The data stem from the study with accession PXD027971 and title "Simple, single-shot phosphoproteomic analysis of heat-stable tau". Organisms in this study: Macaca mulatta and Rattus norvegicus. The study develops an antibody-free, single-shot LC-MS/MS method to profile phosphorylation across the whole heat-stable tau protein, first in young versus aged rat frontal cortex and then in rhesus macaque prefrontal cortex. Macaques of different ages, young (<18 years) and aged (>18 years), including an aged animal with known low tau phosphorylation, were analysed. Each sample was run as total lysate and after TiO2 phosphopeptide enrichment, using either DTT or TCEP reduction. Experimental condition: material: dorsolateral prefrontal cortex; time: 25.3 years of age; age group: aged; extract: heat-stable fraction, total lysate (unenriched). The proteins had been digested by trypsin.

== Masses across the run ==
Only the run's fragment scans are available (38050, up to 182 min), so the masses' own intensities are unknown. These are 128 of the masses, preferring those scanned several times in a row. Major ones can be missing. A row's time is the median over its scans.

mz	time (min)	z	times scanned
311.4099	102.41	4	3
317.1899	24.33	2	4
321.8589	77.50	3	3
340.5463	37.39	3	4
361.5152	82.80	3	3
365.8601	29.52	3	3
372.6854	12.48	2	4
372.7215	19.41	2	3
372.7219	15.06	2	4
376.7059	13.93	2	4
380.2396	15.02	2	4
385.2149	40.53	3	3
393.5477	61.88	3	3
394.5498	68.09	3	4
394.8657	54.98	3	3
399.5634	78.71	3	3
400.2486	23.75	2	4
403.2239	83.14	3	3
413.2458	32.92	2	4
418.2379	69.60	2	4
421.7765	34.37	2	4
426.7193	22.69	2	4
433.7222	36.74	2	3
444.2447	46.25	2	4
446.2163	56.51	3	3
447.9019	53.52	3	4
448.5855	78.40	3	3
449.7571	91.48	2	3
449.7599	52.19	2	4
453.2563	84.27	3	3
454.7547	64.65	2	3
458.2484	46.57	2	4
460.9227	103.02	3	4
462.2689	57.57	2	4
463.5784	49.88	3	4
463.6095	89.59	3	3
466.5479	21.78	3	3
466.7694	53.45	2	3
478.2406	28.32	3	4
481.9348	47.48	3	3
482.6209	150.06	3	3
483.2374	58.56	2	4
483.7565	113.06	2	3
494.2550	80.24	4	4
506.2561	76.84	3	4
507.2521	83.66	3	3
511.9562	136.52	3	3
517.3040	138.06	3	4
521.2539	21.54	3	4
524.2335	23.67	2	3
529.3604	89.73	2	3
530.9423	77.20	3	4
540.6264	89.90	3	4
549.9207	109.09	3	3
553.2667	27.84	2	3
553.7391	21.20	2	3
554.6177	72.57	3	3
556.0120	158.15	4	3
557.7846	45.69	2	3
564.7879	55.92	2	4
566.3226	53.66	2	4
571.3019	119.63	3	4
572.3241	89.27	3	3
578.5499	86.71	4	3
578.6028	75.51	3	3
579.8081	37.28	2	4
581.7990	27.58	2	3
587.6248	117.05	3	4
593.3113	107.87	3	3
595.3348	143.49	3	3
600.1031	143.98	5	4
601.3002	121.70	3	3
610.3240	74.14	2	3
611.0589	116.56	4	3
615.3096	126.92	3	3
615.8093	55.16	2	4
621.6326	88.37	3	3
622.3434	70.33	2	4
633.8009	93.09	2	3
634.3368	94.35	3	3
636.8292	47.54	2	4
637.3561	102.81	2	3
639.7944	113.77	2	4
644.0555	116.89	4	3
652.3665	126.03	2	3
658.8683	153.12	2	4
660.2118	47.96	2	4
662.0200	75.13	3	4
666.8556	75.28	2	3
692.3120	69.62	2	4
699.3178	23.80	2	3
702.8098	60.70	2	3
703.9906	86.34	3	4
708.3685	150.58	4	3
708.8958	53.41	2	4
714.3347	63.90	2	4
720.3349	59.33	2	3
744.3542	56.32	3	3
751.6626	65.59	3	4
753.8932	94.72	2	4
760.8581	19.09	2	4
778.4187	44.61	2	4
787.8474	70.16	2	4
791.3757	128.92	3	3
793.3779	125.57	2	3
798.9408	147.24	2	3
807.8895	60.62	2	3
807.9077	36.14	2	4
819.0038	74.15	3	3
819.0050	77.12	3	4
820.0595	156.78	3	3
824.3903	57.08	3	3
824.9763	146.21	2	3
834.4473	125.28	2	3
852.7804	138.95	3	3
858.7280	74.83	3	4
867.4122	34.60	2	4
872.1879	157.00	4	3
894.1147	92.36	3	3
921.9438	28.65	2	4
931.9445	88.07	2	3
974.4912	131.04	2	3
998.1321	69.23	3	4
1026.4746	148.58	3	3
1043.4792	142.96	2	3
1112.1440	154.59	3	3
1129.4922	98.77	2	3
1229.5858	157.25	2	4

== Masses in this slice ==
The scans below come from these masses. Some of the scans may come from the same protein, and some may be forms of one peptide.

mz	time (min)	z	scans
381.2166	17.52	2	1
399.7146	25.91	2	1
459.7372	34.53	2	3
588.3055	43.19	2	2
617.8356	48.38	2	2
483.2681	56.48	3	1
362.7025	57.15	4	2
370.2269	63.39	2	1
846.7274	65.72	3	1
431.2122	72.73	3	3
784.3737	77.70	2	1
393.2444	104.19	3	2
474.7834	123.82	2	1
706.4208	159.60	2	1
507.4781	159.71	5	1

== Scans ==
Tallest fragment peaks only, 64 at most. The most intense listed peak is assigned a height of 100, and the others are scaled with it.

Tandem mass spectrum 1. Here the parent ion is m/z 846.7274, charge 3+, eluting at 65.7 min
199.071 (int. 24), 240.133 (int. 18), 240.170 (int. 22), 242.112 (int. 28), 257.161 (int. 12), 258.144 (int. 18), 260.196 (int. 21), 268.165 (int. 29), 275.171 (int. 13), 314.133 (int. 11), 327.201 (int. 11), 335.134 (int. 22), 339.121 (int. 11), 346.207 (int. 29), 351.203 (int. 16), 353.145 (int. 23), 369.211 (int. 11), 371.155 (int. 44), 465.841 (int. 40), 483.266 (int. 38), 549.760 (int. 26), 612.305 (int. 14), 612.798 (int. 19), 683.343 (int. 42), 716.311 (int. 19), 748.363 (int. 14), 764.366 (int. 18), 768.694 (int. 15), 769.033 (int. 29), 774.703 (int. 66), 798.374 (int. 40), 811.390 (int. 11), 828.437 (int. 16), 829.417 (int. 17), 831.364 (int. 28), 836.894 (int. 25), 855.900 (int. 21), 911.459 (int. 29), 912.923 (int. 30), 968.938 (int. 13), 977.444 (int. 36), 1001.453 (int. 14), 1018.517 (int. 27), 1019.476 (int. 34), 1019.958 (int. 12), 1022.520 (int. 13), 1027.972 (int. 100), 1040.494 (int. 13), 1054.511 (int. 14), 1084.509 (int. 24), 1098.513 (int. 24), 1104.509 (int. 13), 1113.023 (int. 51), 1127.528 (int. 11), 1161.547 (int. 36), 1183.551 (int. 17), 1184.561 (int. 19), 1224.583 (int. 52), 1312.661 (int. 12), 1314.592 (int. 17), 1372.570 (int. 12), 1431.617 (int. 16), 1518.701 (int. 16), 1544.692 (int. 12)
Fragment assignments: 199.071 -> b2-H2O | 242.112 -> internal SPG | 257.161 -> y2-H2O | 258.144 -> y2-NH3 | 268.165 -> internal PGL | 275.171 -> y2 | 314.133 -> b3 | 346.207 -> y3 | 353.145 -> b4-H2O | 369.211 -> internal PGLT | 371.155 -> b4 | 483.266 -> y4 | 612.305 -> y5 | 612.798 -> y11²⁺ | 683.343 -> y6 | 748.363 -> y13²⁺ | 774.703 -> y21³⁺ | 798.374 -> y7 | 855.900 -> y15²⁺ | 911.459 -> y8 | 912.923 -> y16²⁺ | 968.938 -> y17-NH3²⁺ | 977.444 -> y17²⁺ | 1027.972 -> y18²⁺ | 1040.494 -> y9 | 1084.509 -> y19²⁺ | 1104.509 -> y20-NH3²⁺ | 1113.023 -> y20²⁺ | 1127.528 -> y10 | 1161.547 -> y21²⁺ | 1224.583 -> y11 | 1314.592 -> b12
Peptide: [Acetyl]-SSPGLTENSQRDPSELDAEHAQK - 0.99
Protein: Dystrobrevin binding protein 1 (DTNBP1, A0A5F8AH31)

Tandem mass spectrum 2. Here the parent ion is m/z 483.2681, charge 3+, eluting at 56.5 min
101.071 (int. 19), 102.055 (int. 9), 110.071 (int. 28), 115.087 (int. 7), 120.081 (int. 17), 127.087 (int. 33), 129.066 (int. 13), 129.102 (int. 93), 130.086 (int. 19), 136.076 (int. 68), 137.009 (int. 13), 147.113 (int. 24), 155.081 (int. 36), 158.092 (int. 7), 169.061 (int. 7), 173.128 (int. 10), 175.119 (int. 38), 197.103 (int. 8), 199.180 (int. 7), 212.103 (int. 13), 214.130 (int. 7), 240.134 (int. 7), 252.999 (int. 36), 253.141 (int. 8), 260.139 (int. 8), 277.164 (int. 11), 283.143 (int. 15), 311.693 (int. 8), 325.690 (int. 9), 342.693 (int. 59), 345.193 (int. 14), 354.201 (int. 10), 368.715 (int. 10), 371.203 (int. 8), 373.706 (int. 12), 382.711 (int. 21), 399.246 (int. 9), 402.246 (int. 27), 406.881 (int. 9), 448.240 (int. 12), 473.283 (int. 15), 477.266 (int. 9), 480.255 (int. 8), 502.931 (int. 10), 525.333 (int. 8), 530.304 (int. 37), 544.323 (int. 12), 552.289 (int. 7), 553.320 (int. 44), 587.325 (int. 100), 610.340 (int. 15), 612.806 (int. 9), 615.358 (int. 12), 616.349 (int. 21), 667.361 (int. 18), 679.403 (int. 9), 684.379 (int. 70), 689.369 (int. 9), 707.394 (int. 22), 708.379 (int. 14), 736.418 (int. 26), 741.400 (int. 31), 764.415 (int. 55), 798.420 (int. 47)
Fragment assignments: 101.071 -> internal GA-CO | 127.087 -> internal GP-CO | 129.066 -> internal GA | 155.081 -> internal GP | 158.092 -> y1-NH3 | 175.119 -> y1 | 197.103 -> b2-NH3 | 212.103 -> internal GPG | 214.130 -> b2 | 277.164 -> b6²⁺ | 325.690 -> b7²⁺ | 342.693 -> y8²⁺ | 345.193 -> b8-H2O²⁺ | 354.201 -> b8²⁺ | 371.203 -> y9²⁺ | 373.706 -> b9-H2O²⁺ | 382.711 -> b9²⁺ | 399.246 -> b4 | 402.246 -> y4 | 448.240 -> y11²⁺ | 473.283 -> y5 | 477.266 -> precursor-H2O³⁺ | 530.304 -> y6 | 552.289 -> b14²⁺ | 553.320 -> b6 | 587.325 -> y7 | 679.403 -> a8 | 684.379 -> y8 | 707.394 -> b8 | 736.418 -> a9 | 741.400 -> y9 | 764.415 -> b9 | 798.420 -> y10
Peptide: GRKGPGPGGPGGAGVAR - 0.99
Protein: Neurogranin (NRGN, F6THG0)

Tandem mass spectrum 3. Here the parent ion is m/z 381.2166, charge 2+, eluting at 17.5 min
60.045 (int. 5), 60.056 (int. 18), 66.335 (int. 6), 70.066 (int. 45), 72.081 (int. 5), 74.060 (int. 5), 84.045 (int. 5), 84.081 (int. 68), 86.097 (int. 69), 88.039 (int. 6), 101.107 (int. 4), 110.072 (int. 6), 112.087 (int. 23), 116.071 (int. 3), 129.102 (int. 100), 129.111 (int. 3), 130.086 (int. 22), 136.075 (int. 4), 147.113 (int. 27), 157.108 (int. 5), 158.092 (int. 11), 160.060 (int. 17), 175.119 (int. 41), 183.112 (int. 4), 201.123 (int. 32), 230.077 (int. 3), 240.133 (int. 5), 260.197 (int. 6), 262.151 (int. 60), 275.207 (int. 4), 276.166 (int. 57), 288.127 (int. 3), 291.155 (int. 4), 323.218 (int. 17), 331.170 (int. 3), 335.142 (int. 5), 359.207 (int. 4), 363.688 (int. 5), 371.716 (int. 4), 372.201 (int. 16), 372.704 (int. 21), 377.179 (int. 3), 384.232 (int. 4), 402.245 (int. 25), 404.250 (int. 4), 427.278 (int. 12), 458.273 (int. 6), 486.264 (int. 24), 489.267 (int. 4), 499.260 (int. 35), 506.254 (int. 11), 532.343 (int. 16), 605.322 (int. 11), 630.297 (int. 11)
Fragment assignments: none
Peptide: no peptide assigned

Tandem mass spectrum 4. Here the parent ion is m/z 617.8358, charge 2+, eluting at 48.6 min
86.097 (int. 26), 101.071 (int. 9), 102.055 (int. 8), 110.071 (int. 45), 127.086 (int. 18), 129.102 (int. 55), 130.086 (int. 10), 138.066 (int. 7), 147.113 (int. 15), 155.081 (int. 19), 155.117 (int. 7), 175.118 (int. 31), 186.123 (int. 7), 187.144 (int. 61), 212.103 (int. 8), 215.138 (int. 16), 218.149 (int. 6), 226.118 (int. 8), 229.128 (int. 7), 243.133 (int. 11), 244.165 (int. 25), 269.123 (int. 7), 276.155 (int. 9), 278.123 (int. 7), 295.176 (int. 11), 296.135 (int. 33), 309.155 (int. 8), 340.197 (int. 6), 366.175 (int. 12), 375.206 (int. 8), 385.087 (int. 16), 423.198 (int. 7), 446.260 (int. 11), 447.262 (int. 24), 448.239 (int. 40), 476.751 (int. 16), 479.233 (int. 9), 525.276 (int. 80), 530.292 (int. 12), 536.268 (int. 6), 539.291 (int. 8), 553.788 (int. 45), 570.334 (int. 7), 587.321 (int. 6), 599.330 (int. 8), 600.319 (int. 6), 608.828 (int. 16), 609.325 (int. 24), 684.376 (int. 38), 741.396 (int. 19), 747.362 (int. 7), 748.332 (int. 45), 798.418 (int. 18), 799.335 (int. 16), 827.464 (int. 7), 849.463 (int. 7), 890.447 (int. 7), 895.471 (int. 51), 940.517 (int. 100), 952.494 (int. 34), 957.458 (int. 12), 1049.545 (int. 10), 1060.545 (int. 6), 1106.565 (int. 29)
Relative to scan 2, the neutral mass is about 213.13 Da lighter. The peaks in common include scan 2's y1, y7, y8, y9, y10 and y11²⁺. Shifted by that mass: scan 2's b4 to 186.123 (b2 here), b6 to 340.197 (b4 here).
Fragment assignments: 175.118 -> y1 | 186.123 -> b2 | 212.103 -> internal GPG | 229.128 -> y2-NH3 | 269.123 -> internal GPGG | 309.155 -> internal GPGP | 340.197 -> b4 | 366.175 -> internal PGPGG | 423.198 -> internal PGGPGG | 448.239 -> y11²⁺ | 476.751 -> y12²⁺ | 525.276 -> y13²⁺ | 553.788 -> y14²⁺ | 587.321 -> y7 | 608.828 -> precursor-H2O²⁺ | 609.325 -> precursor-NH3²⁺ | 684.376 -> y8 | 741.396 -> y9 | 798.418 -> y10 | 890.447 -> b12 | 895.471 -> y11 | 952.494 -> y12 | 1049.545 -> y13 | 1060.545 -> b14 | 1106.565 -> y14
Peptide: KGPGPGGPGGAGVAR - 0.99
Protein: Neurogranin (NRGN, F6THG0)

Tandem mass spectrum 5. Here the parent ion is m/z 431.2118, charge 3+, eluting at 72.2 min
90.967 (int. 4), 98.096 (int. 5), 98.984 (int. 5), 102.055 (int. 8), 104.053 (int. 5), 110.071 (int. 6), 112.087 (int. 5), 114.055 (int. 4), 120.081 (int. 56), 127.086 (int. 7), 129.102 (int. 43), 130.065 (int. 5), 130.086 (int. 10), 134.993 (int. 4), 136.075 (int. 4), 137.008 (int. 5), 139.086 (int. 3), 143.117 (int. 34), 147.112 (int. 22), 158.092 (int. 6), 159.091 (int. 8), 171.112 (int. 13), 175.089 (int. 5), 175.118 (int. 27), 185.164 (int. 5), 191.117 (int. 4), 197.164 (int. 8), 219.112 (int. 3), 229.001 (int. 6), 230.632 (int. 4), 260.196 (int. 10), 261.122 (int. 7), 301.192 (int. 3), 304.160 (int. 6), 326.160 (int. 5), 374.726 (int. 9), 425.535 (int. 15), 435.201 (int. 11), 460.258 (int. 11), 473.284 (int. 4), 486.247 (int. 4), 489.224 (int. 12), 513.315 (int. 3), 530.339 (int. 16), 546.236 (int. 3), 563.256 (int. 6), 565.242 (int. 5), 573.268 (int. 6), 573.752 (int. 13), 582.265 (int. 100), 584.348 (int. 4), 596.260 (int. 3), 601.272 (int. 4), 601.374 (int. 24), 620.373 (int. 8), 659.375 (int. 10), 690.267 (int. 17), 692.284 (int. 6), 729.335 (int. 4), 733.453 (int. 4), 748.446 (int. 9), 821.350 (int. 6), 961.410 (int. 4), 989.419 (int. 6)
Fragment assignments: 102.055 -> imm. E | 104.053 -> imm. M | 112.087 -> imm. R-NH3 | 158.092 -> b2²⁺ | 159.091 -> imm. W | 175.118 -> y1 | 304.160 -> y2 | 425.535 -> precursor-NH3³⁺ | 435.201 -> y3 | 489.224 -> y7²⁺ | 546.236 -> y4-NH3 | 563.256 -> y4 | 573.752 -> y8-NH3²⁺ | 582.265 -> y8²⁺ | 601.272 -> internal WREE | 821.350 -> y6
Peptide: KWREEQMER - 0.99
Protein: Clathrin light chain (CLTA, A0A1D5RAM5)

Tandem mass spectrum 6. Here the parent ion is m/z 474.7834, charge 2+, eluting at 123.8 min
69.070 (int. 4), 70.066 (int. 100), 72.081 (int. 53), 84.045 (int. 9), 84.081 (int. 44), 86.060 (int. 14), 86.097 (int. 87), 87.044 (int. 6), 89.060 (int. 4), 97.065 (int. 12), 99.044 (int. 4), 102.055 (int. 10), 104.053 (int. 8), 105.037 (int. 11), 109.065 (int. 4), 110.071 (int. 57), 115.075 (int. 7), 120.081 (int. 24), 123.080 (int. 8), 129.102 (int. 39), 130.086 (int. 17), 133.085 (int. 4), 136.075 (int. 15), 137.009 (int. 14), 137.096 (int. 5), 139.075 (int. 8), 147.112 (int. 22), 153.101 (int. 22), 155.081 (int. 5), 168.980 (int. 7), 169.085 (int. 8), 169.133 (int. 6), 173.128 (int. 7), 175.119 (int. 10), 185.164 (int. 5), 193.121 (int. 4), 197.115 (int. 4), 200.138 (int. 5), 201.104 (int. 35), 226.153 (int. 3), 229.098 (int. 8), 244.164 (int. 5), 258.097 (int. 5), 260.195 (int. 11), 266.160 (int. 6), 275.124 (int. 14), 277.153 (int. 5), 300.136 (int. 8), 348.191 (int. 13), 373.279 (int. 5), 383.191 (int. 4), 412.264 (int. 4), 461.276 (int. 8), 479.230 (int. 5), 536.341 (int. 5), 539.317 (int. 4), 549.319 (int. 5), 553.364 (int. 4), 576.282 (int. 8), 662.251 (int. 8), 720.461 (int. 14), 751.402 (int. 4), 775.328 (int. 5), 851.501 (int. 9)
Fragment assignments: 70.066 -> imm. P | 84.081 -> imm. K-NH3 | 86.097 -> imm. L/I | 104.053 -> imm. M | 129.102 -> y1-H2O | 130.086 -> y1-NH3 | 136.075 -> imm. Y | 147.112 -> y1 | 201.104 -> a2 | 229.098 -> b2 | 260.195 -> y2 | 277.153 -> internal LY | 300.136 -> b3 | 348.191 -> internal ALY | 373.279 -> y3 | 461.276 -> internal ALYI | 479.230 -> internal MALY | 536.341 -> y4 | 576.282 -> b5 | 720.461 -> y6 | 851.501 -> y7
Peptide: PMALYILK - 0.99
Protein: Hepatic and glial cell adhesion molecule (HEPACAM, H9ERB4)

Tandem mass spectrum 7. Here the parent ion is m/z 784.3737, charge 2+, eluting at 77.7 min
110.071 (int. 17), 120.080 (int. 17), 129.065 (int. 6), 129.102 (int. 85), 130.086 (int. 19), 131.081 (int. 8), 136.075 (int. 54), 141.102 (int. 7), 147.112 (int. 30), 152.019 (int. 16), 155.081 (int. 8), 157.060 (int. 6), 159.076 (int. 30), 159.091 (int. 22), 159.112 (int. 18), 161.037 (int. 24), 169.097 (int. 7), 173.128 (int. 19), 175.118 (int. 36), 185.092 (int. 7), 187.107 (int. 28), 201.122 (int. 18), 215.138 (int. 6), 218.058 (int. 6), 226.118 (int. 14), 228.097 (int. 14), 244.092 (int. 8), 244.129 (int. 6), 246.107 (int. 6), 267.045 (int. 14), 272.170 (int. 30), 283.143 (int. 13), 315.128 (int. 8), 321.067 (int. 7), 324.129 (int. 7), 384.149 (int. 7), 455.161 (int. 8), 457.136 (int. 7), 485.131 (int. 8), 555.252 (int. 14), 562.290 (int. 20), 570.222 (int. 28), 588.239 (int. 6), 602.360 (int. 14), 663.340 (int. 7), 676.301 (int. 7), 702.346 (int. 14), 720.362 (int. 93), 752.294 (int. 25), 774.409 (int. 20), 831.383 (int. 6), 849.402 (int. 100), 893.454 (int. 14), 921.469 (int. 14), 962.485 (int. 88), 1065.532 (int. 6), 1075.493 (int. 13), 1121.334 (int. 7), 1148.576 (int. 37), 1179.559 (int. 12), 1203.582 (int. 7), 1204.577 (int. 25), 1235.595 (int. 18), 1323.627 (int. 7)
Fragment assignments: 131.081 -> a2 | 159.076 -> b2 | 159.091 -> imm. W | 175.118 -> y1 | 228.097 -> b3-H2O | 246.107 -> b3 | 315.128 -> b4-H2O | 562.290 -> y5 | 588.239 -> b6-H2O | 663.340 -> y6 | 702.346 -> y7-H2O | 720.362 -> y7 | 849.402 -> y8 | 962.485 -> y9 | 1235.595 -> y11
Peptide: SASSSWLEGTSTQAR - 0.99
Protein: Protein phosphatase 1 regulatory subunit (PPP1R12C, F6S167)

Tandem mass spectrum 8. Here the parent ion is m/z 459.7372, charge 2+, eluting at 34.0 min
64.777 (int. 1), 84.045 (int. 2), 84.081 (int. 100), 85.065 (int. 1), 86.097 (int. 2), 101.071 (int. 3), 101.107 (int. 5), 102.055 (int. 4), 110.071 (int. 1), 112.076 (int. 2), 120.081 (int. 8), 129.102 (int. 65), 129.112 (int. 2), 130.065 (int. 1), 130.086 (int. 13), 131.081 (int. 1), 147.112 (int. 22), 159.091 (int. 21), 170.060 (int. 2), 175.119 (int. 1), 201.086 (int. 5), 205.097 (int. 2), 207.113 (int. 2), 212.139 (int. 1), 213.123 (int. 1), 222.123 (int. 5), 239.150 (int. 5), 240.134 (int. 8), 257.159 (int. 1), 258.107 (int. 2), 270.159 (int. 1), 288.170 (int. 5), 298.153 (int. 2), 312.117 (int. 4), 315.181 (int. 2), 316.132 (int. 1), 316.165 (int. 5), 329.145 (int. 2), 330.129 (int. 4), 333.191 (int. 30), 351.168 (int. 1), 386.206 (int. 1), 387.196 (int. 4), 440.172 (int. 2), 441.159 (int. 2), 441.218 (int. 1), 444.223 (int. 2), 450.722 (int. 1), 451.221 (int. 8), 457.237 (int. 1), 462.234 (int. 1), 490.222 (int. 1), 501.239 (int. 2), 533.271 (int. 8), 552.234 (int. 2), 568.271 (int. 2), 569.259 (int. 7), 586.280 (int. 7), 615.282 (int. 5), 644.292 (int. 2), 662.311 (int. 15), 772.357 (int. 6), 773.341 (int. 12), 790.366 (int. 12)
Fragment assignments: 84.045 -> imm. E-H2O | 84.081 -> imm. K-NH3 | 101.071 -> imm. Q | 101.107 -> a1 | 102.055 -> imm. E | 129.102 -> y1-H2O | 130.086 -> y1-NH3 | 147.112 -> y1 | 159.091 -> imm. W | 201.086 -> internal EA | 239.150 -> b2-H2O | 240.134 -> b2-NH3 | 257.159 -> b2 | 258.107 -> internal QE | 312.117 -> internal EAE-H2O | 315.181 -> y2-H2O | 316.165 -> y2-NH3 | 329.145 -> internal QEA | 330.129 -> internal EAE | 333.191 -> y2 | 386.206 -> b3 | 444.223 -> y3-H2O | 451.221 -> precursor-NH3²⁺ | 457.237 -> b4 | 462.234 -> y3 | 533.271 -> y4 | 568.271 -> b5-H2O | 569.259 -> b5-NH3 | 586.280 -> b5 | 644.292 -> y5-H2O | 662.311 -> y5 | 772.357 -> b6 | 773.341 -> y6-NH3 | 790.366 -> y6
Peptide: KQEAEWK - 0.99
Protein: Clathrin light chain (CLTA, A0A1D5RAM5)

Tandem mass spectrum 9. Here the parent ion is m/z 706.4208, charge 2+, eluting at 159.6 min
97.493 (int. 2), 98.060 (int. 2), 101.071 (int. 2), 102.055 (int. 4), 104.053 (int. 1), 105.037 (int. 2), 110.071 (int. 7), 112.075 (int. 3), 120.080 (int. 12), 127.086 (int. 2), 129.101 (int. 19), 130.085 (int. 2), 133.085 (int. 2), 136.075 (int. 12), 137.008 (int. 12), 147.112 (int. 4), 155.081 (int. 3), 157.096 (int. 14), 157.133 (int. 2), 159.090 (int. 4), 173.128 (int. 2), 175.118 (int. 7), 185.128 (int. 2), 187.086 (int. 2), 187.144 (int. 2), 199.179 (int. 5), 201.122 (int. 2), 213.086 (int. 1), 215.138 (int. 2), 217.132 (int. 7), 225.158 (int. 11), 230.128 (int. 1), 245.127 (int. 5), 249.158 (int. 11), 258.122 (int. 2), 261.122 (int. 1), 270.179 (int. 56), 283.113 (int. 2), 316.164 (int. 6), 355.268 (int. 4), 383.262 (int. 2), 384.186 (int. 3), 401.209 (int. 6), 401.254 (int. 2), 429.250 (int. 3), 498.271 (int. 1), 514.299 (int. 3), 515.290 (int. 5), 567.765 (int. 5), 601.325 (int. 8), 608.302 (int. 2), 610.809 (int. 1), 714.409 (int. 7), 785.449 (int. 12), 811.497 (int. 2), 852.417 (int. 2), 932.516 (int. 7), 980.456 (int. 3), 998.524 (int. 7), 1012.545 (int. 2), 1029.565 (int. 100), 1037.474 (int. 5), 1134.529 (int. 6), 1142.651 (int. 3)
Fragment assignments: 102.055 -> imm. E | 120.080 -> imm. F | 129.101 -> a2 | 157.096 -> b2 | 157.133 -> internal AL-CO | 173.128 -> internal LS-CO | 175.118 -> y1 | 185.128 -> internal AL | 201.122 -> internal LS | 217.132 -> internal PF-CO | 245.127 -> internal PF | 270.179 -> b3 | 316.164 -> internal PFA | 355.268 -> a4 | 383.262 -> b4 | 384.186 -> y3-NH3 | 401.209 -> y3 | 429.250 -> internal IPFA | 514.299 -> y4 | 515.290 -> y9²⁺ | 601.325 -> y5 | 714.409 -> y6 | 785.449 -> y7 | 811.497 -> b8 | 932.516 -> y8 | 1012.545 -> y9-NH3 | 1029.565 -> y9 | 1142.651 -> y10
Peptide: GVLIPFALSLPER - 0.99
Protein: Kelch repeat and BTB domain-containing protein 11 (KBTBD11, H9F3Q1)

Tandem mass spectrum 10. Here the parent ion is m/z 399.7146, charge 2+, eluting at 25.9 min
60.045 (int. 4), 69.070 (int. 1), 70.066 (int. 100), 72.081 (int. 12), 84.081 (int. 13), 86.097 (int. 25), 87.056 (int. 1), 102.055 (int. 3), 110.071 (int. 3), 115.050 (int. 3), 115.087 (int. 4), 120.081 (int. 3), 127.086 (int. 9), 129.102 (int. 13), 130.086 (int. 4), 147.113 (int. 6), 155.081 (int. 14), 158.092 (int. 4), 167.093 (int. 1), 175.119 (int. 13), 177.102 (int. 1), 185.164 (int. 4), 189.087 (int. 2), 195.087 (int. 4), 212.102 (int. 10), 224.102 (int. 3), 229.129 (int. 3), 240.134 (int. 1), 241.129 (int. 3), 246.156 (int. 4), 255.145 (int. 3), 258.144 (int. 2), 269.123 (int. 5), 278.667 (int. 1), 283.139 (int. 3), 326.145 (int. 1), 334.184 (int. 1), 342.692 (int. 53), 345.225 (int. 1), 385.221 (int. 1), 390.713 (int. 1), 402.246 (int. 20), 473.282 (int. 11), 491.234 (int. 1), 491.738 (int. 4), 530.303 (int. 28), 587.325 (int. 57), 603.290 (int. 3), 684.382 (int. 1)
Against scan 4, this peptide measures about 436.24 Da lighter. Shared peaks include scan 4's y1, y7 and y8.
Fragment assignments: 70.066 -> imm. P | 72.081 -> imm. V | 87.056 -> a2 | 115.050 -> b2 | 127.086 -> internal GP-CO | 155.081 -> internal GP | 158.092 -> y1-NH3 | 175.119 -> y1 | 212.102 -> b3 | 229.129 -> y2-NH3 | 241.129 -> a4 | 246.156 -> y2 | 269.123 -> b4 | 283.139 -> internal PGGA | 326.145 -> b5 | 342.692 -> y8²⁺ | 345.225 -> y3 | 385.221 -> y4-NH3 | 390.713 -> precursor-H2O²⁺ | 402.246 -> y4 | 473.282 -> y5 | 530.303 -> y6 | 587.325 -> y7 | 684.382 -> y8
Peptide: GGPGGAGVAR - 0.99
Protein: Neurogranin (NRGN, F6THG0)

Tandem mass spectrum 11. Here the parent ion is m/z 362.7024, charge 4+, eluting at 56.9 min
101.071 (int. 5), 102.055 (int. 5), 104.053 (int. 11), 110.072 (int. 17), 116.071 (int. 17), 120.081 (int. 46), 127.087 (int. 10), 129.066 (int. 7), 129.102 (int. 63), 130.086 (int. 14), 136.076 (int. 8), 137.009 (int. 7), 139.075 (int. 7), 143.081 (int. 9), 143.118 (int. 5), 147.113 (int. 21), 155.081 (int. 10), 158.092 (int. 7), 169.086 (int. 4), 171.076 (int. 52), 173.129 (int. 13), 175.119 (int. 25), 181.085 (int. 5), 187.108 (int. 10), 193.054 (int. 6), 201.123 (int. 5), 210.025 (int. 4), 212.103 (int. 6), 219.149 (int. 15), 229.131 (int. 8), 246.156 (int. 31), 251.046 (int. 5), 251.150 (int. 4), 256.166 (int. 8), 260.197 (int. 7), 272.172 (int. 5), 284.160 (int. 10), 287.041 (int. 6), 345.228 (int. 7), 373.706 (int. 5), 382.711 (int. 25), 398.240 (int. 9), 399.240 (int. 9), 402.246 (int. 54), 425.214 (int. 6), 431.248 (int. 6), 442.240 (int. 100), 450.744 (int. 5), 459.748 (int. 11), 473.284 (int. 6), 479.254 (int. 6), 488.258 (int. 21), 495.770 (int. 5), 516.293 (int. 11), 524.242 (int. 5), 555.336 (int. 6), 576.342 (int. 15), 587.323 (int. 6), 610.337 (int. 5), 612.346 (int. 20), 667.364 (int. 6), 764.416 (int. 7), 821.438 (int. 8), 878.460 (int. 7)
The same neutral mass as scan 2, in a different charge state and at about the same time. The peaks in common include that scan's b9, b9²⁺, y1, y4, y5 and y7.
Fragment assignments: 158.092 -> y1-NH3 | 175.119 -> y1 | 212.103 -> internal GPG | 229.131 -> y2-NH3 | 246.156 -> y2 | 345.228 -> y3 | 373.706 -> b9-H2O²⁺ | 382.711 -> b9²⁺ | 402.246 -> y4 | 450.744 -> b11-H2O²⁺ | 459.748 -> b11²⁺ | 473.284 -> y5 | 479.254 -> b12-H2O²⁺ | 488.258 -> b12²⁺ | 587.323 -> y7 | 764.416 -> b9
Peptide: GRKGPGPGGPGGAGVAR - 0.99
Protein: Neurogranin (NRGN, F6THG0)

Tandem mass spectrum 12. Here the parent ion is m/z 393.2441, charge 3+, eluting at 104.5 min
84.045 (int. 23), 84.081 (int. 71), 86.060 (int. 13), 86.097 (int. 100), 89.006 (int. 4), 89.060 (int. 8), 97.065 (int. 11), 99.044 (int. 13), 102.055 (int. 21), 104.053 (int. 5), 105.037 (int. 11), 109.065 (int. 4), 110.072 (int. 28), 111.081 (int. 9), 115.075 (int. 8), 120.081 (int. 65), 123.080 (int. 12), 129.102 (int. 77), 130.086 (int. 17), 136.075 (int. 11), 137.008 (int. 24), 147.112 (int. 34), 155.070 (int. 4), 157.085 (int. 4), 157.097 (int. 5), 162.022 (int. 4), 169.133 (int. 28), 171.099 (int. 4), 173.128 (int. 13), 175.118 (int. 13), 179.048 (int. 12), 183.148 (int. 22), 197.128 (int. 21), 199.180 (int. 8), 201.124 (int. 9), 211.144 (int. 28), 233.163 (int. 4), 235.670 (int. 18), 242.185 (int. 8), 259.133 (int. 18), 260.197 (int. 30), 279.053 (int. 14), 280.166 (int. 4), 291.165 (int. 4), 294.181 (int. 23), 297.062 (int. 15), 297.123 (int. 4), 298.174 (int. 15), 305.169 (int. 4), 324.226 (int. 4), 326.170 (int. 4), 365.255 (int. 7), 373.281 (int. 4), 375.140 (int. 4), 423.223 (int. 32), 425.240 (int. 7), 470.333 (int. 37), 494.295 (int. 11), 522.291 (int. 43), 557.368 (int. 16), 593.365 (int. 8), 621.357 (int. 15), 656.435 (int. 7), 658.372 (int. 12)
Fragment assignments: 84.045 -> imm. E-H2O | 84.081 -> imm. K-NH3 | 86.097 -> imm. L/I | 102.055 -> imm. E | 129.102 -> y1-H2O | 130.086 -> y1-NH3 | 147.112 -> y1 | 169.133 -> a2 | 197.128 -> b2 | 235.670 -> y4²⁺ | 242.185 -> y2-H2O | 260.197 -> y2 | 280.166 -> internal SPL-H2O | 294.181 -> b3 | 298.174 -> internal SPL | 324.226 -> internal PLI | 326.170 -> internal PVE | 373.281 -> y3 | 423.223 -> internal PPVE | 425.240 -> internal PVEV | 470.333 -> y4 | 494.295 -> a5 | 522.291 -> b5 | 557.368 -> y5 | 593.365 -> a6 | 621.357 -> b6 | 656.435 -> y6
Peptide: VPPVEVSPLIK - 0.99
Protein: ATP synthase F(0) complex subunit e, mitochondrial (ATP5ME, A0A5F7ZD46)

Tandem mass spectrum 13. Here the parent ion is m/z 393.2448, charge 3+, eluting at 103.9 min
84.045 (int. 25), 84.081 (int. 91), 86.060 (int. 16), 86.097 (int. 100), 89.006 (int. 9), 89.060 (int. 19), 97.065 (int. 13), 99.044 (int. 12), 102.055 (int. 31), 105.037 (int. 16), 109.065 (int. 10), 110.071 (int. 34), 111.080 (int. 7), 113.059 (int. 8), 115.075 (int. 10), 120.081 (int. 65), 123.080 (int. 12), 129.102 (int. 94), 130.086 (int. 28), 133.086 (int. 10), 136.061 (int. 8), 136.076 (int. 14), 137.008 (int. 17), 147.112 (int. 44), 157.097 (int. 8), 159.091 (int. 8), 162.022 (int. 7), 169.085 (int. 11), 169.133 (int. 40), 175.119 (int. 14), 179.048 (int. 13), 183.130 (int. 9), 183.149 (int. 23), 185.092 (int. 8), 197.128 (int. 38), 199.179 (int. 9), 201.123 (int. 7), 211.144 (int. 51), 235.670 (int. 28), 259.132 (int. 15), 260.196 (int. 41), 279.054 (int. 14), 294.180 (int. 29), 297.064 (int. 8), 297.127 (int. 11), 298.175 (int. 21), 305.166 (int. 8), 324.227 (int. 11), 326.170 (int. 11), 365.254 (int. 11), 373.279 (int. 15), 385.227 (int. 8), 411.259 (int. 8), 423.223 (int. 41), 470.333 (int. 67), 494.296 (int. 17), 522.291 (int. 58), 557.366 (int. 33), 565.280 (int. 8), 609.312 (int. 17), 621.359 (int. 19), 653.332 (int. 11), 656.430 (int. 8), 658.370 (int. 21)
The same precursor as scan 12. Recurring here: that scan's b6, y1, y2, y3, y4, y4²⁺, y5 and y6.
Fragment assignments: 84.045 -> imm. E-H2O | 84.081 -> imm. K-NH3 | 86.097 -> imm. L/I | 102.055 -> imm. E | 129.102 -> y1-H2O | 130.086 -> y1-NH3 | 147.112 -> y1 | 169.133 -> a2 | 197.128 -> b2 | 235.670 -> y4²⁺ | 260.196 -> y2 | 294.180 -> b3 | 298.175 -> internal SPL | 324.227 -> internal PLI | 326.170 -> internal PVE | 373.279 -> y3 | 411.259 -> internal SPLI | 423.223 -> internal PPVE | 470.333 -> y4 | 494.296 -> a5 | 522.291 -> b5 | 557.366 -> y5 | 621.359 -> b6 | 656.430 -> y6
Peptide: VPPVEVSPLIK - 0.99
Protein: ATP synthase F(0) complex subunit e, mitochondrial (ATP5ME, A0A5F7ZD46)

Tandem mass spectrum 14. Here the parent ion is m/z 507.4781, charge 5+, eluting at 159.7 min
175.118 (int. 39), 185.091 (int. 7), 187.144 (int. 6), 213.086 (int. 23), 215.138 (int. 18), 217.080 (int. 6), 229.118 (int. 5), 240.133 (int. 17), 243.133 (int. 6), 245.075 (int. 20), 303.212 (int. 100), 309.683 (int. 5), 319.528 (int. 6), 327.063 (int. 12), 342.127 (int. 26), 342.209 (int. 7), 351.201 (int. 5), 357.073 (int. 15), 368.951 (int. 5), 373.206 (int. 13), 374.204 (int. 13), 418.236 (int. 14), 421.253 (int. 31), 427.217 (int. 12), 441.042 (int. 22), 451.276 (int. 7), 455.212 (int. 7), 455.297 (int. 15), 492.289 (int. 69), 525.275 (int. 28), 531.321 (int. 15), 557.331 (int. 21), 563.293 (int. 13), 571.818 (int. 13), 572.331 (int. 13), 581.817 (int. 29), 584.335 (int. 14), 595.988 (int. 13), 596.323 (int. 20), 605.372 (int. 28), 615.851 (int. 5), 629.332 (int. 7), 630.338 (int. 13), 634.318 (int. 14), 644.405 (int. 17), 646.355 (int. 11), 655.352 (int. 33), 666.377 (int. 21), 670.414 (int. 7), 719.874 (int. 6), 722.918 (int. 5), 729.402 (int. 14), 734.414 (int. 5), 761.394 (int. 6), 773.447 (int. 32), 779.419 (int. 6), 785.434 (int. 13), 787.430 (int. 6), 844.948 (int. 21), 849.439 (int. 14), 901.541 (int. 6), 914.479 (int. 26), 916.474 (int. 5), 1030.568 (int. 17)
Fragment assignments: none
Peptide: not identified
A peptide near this m/z would explain some peaks: KVESLLDELAFVR, 3+, precursor 506.96. Ions: 175.118 -> y1 | 421.253 -> y3 | 492.289 -> y4 | 557.331 -> b5 | 670.414 -> b6 | 734.414 -> y6 | 914.479 -> b8

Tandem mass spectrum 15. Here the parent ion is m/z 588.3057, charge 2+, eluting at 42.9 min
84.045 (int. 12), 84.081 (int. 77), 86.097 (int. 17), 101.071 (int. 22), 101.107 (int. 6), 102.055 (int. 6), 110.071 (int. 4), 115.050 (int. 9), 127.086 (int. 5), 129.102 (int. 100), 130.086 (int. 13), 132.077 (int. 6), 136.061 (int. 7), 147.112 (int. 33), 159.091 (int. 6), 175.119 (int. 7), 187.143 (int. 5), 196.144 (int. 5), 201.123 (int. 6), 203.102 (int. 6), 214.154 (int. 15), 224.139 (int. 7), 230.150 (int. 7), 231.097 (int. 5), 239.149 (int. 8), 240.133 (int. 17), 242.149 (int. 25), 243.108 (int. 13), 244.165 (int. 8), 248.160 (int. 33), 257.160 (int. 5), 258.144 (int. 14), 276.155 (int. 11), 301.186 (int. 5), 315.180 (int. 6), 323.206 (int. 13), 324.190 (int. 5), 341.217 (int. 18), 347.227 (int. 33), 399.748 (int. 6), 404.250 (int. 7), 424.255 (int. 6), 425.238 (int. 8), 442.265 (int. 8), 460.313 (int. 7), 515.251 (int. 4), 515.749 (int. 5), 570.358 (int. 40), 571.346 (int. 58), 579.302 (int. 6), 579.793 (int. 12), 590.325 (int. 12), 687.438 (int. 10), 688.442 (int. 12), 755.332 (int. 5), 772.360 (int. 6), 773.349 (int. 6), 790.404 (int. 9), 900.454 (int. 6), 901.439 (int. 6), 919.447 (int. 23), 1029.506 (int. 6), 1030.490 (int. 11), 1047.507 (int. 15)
Relative to scan 8, the neutral mass is about 257.14 Da heavier. Shared peaks include that scan's b2, b6 and y1. Moved by the same mass: scan 8's y2 to 590.325 (y4 here), y4 to 790.404 (y6 here), y5 to 919.447 (y7 here), y6 to 1047.507 (y8 here).
Fragment assignments: 84.045 -> imm. E-H2O | 84.081 -> imm. K-NH3 | 101.071 -> imm. Q | 101.107 -> a1 | 102.055 -> imm. E | 129.102 -> y1-H2O | 130.086 -> y1-NH3 | 147.112 -> y1 | 159.091 -> imm. W | 239.149 -> b2-H2O | 240.133 -> b2-NH3 | 257.160 -> b2 | 258.144 -> y2-H2O | 276.155 -> y2 | 404.250 -> y3 | 515.251 -> b8²⁺ | 515.749 -> y8-NH3²⁺ | 579.302 -> precursor-H2O²⁺ | 579.793 -> precursor-NH3²⁺ | 590.325 -> y4 | 755.332 -> b6-NH3 | 772.360 -> b6 | 790.404 -> y6 | 900.454 -> b7 | 901.439 -> y7-H2O | 919.447 -> y7 | 1029.506 -> b8 | 1030.490 -> y8-NH3 | 1047.507 -> y8
Peptide: KQEAEWKEK - 0.99
Protein: Clathrin light chain (CLTA, A0A1D5RAM5)

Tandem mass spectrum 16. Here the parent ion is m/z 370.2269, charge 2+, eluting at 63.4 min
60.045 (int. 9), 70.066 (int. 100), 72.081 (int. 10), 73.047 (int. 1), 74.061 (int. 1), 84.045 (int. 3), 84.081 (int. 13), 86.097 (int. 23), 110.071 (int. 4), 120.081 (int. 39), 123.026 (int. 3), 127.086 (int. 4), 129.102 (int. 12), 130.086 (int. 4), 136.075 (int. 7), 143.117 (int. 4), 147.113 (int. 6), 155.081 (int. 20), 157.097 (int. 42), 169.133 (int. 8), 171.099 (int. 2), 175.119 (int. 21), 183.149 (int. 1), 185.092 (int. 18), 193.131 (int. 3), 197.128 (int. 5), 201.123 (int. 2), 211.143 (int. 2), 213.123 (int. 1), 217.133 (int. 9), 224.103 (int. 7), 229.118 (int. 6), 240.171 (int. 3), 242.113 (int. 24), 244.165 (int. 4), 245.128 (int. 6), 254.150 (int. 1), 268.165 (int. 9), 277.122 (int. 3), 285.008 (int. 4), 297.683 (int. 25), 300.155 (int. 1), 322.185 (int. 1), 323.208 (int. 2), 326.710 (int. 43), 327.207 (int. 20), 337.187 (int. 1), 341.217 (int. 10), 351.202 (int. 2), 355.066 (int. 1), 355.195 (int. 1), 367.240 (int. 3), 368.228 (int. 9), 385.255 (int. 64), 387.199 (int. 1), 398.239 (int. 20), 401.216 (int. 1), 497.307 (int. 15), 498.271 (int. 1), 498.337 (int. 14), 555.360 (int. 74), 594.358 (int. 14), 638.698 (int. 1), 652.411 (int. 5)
Fragment assignments: 60.045 -> a1 | 70.066 -> imm. P | 86.097 -> imm. L/I | 127.086 -> internal PG-CO | 155.081 -> internal PG | 157.097 -> a2 | 175.119 -> y1 | 183.149 -> internal LP-CO | 185.092 -> b2 | 211.143 -> internal LP | 224.103 -> b3-H2O | 242.113 -> b3 | 268.165 -> internal PGL | 326.710 -> y6²⁺ | 337.187 -> b4-H2O | 355.195 -> b4 | 368.228 -> y3-NH3 | 385.255 -> y3 | 498.337 -> y4 | 555.360 -> y5 | 652.411 -> y6
Peptide: SPGLPIR - 0.95
Protein: Hepatic and glial cell adhesion molecule (HEPACAM, H9ERB4) (or a close relative)
Another precursor seems to contribute: FPVGPPK, 2+, precursor 371.22. Ions: 147.113 -> y1 | 244.165 -> y2 | 245.128 -> b2 | 341.217 -> y3 | 398.239 -> y4 | 401.216 -> b4 | 497.307 -> y5 | 498.271 -> b5 | 594.358 -> y6

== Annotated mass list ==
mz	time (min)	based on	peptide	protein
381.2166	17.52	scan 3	no label	-
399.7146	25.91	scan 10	GGPGGAGVAR	NRGN
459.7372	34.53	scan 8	KQEAEWK	CLTA
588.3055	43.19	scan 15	KQEAEWKEK	CLTA
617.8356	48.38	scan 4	KGPGPGGPGGAGVAR	NRGN
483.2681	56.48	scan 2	GRKGPGPGGPGGAGVAR	NRGN
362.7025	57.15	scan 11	GRKGPGPGGPGGAGVAR	NRGN
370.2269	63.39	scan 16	SPGLPIR	HEPACAM (or a close relative)
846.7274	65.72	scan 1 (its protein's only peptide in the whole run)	[Acetyl]-SSPGLTENSQRDPSELDAEHAQK	DTNBP1 (rests on one peptide)
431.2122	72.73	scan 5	KWREEQMER	CLTA
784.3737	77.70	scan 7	SASSSWLEGTSTQAR	PPP1R12C
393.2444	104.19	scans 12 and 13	VPPVEVSPLIK	ATP5ME
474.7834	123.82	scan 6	PMALYILK	HEPACAM
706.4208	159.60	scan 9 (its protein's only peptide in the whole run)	GVLIPFALSLPER	KBTBD11 (rests on one peptide)
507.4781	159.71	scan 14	no label	-

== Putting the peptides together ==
- Scans 2, 4, 10 and 11: 3 peptides of Neurogranin (NRGN, F6THG0). These scans cover residues 52-68 of its 78 residues.
- Scans 5, 8 and 15: 3 peptides of Clathrin light chain (CLTA, A0A1D5RAM5). These scans cover residues 112-120 and 130-138 of its 248 residues.
- Scans 6 and 16: 2 peptides of Hepatic and glial cell adhesion molecule (HEPACAM, H9ERB4). These scans cover residues 307-314 and 350-356 of its 416 residues. 1 of the peptides could also come from a close relative.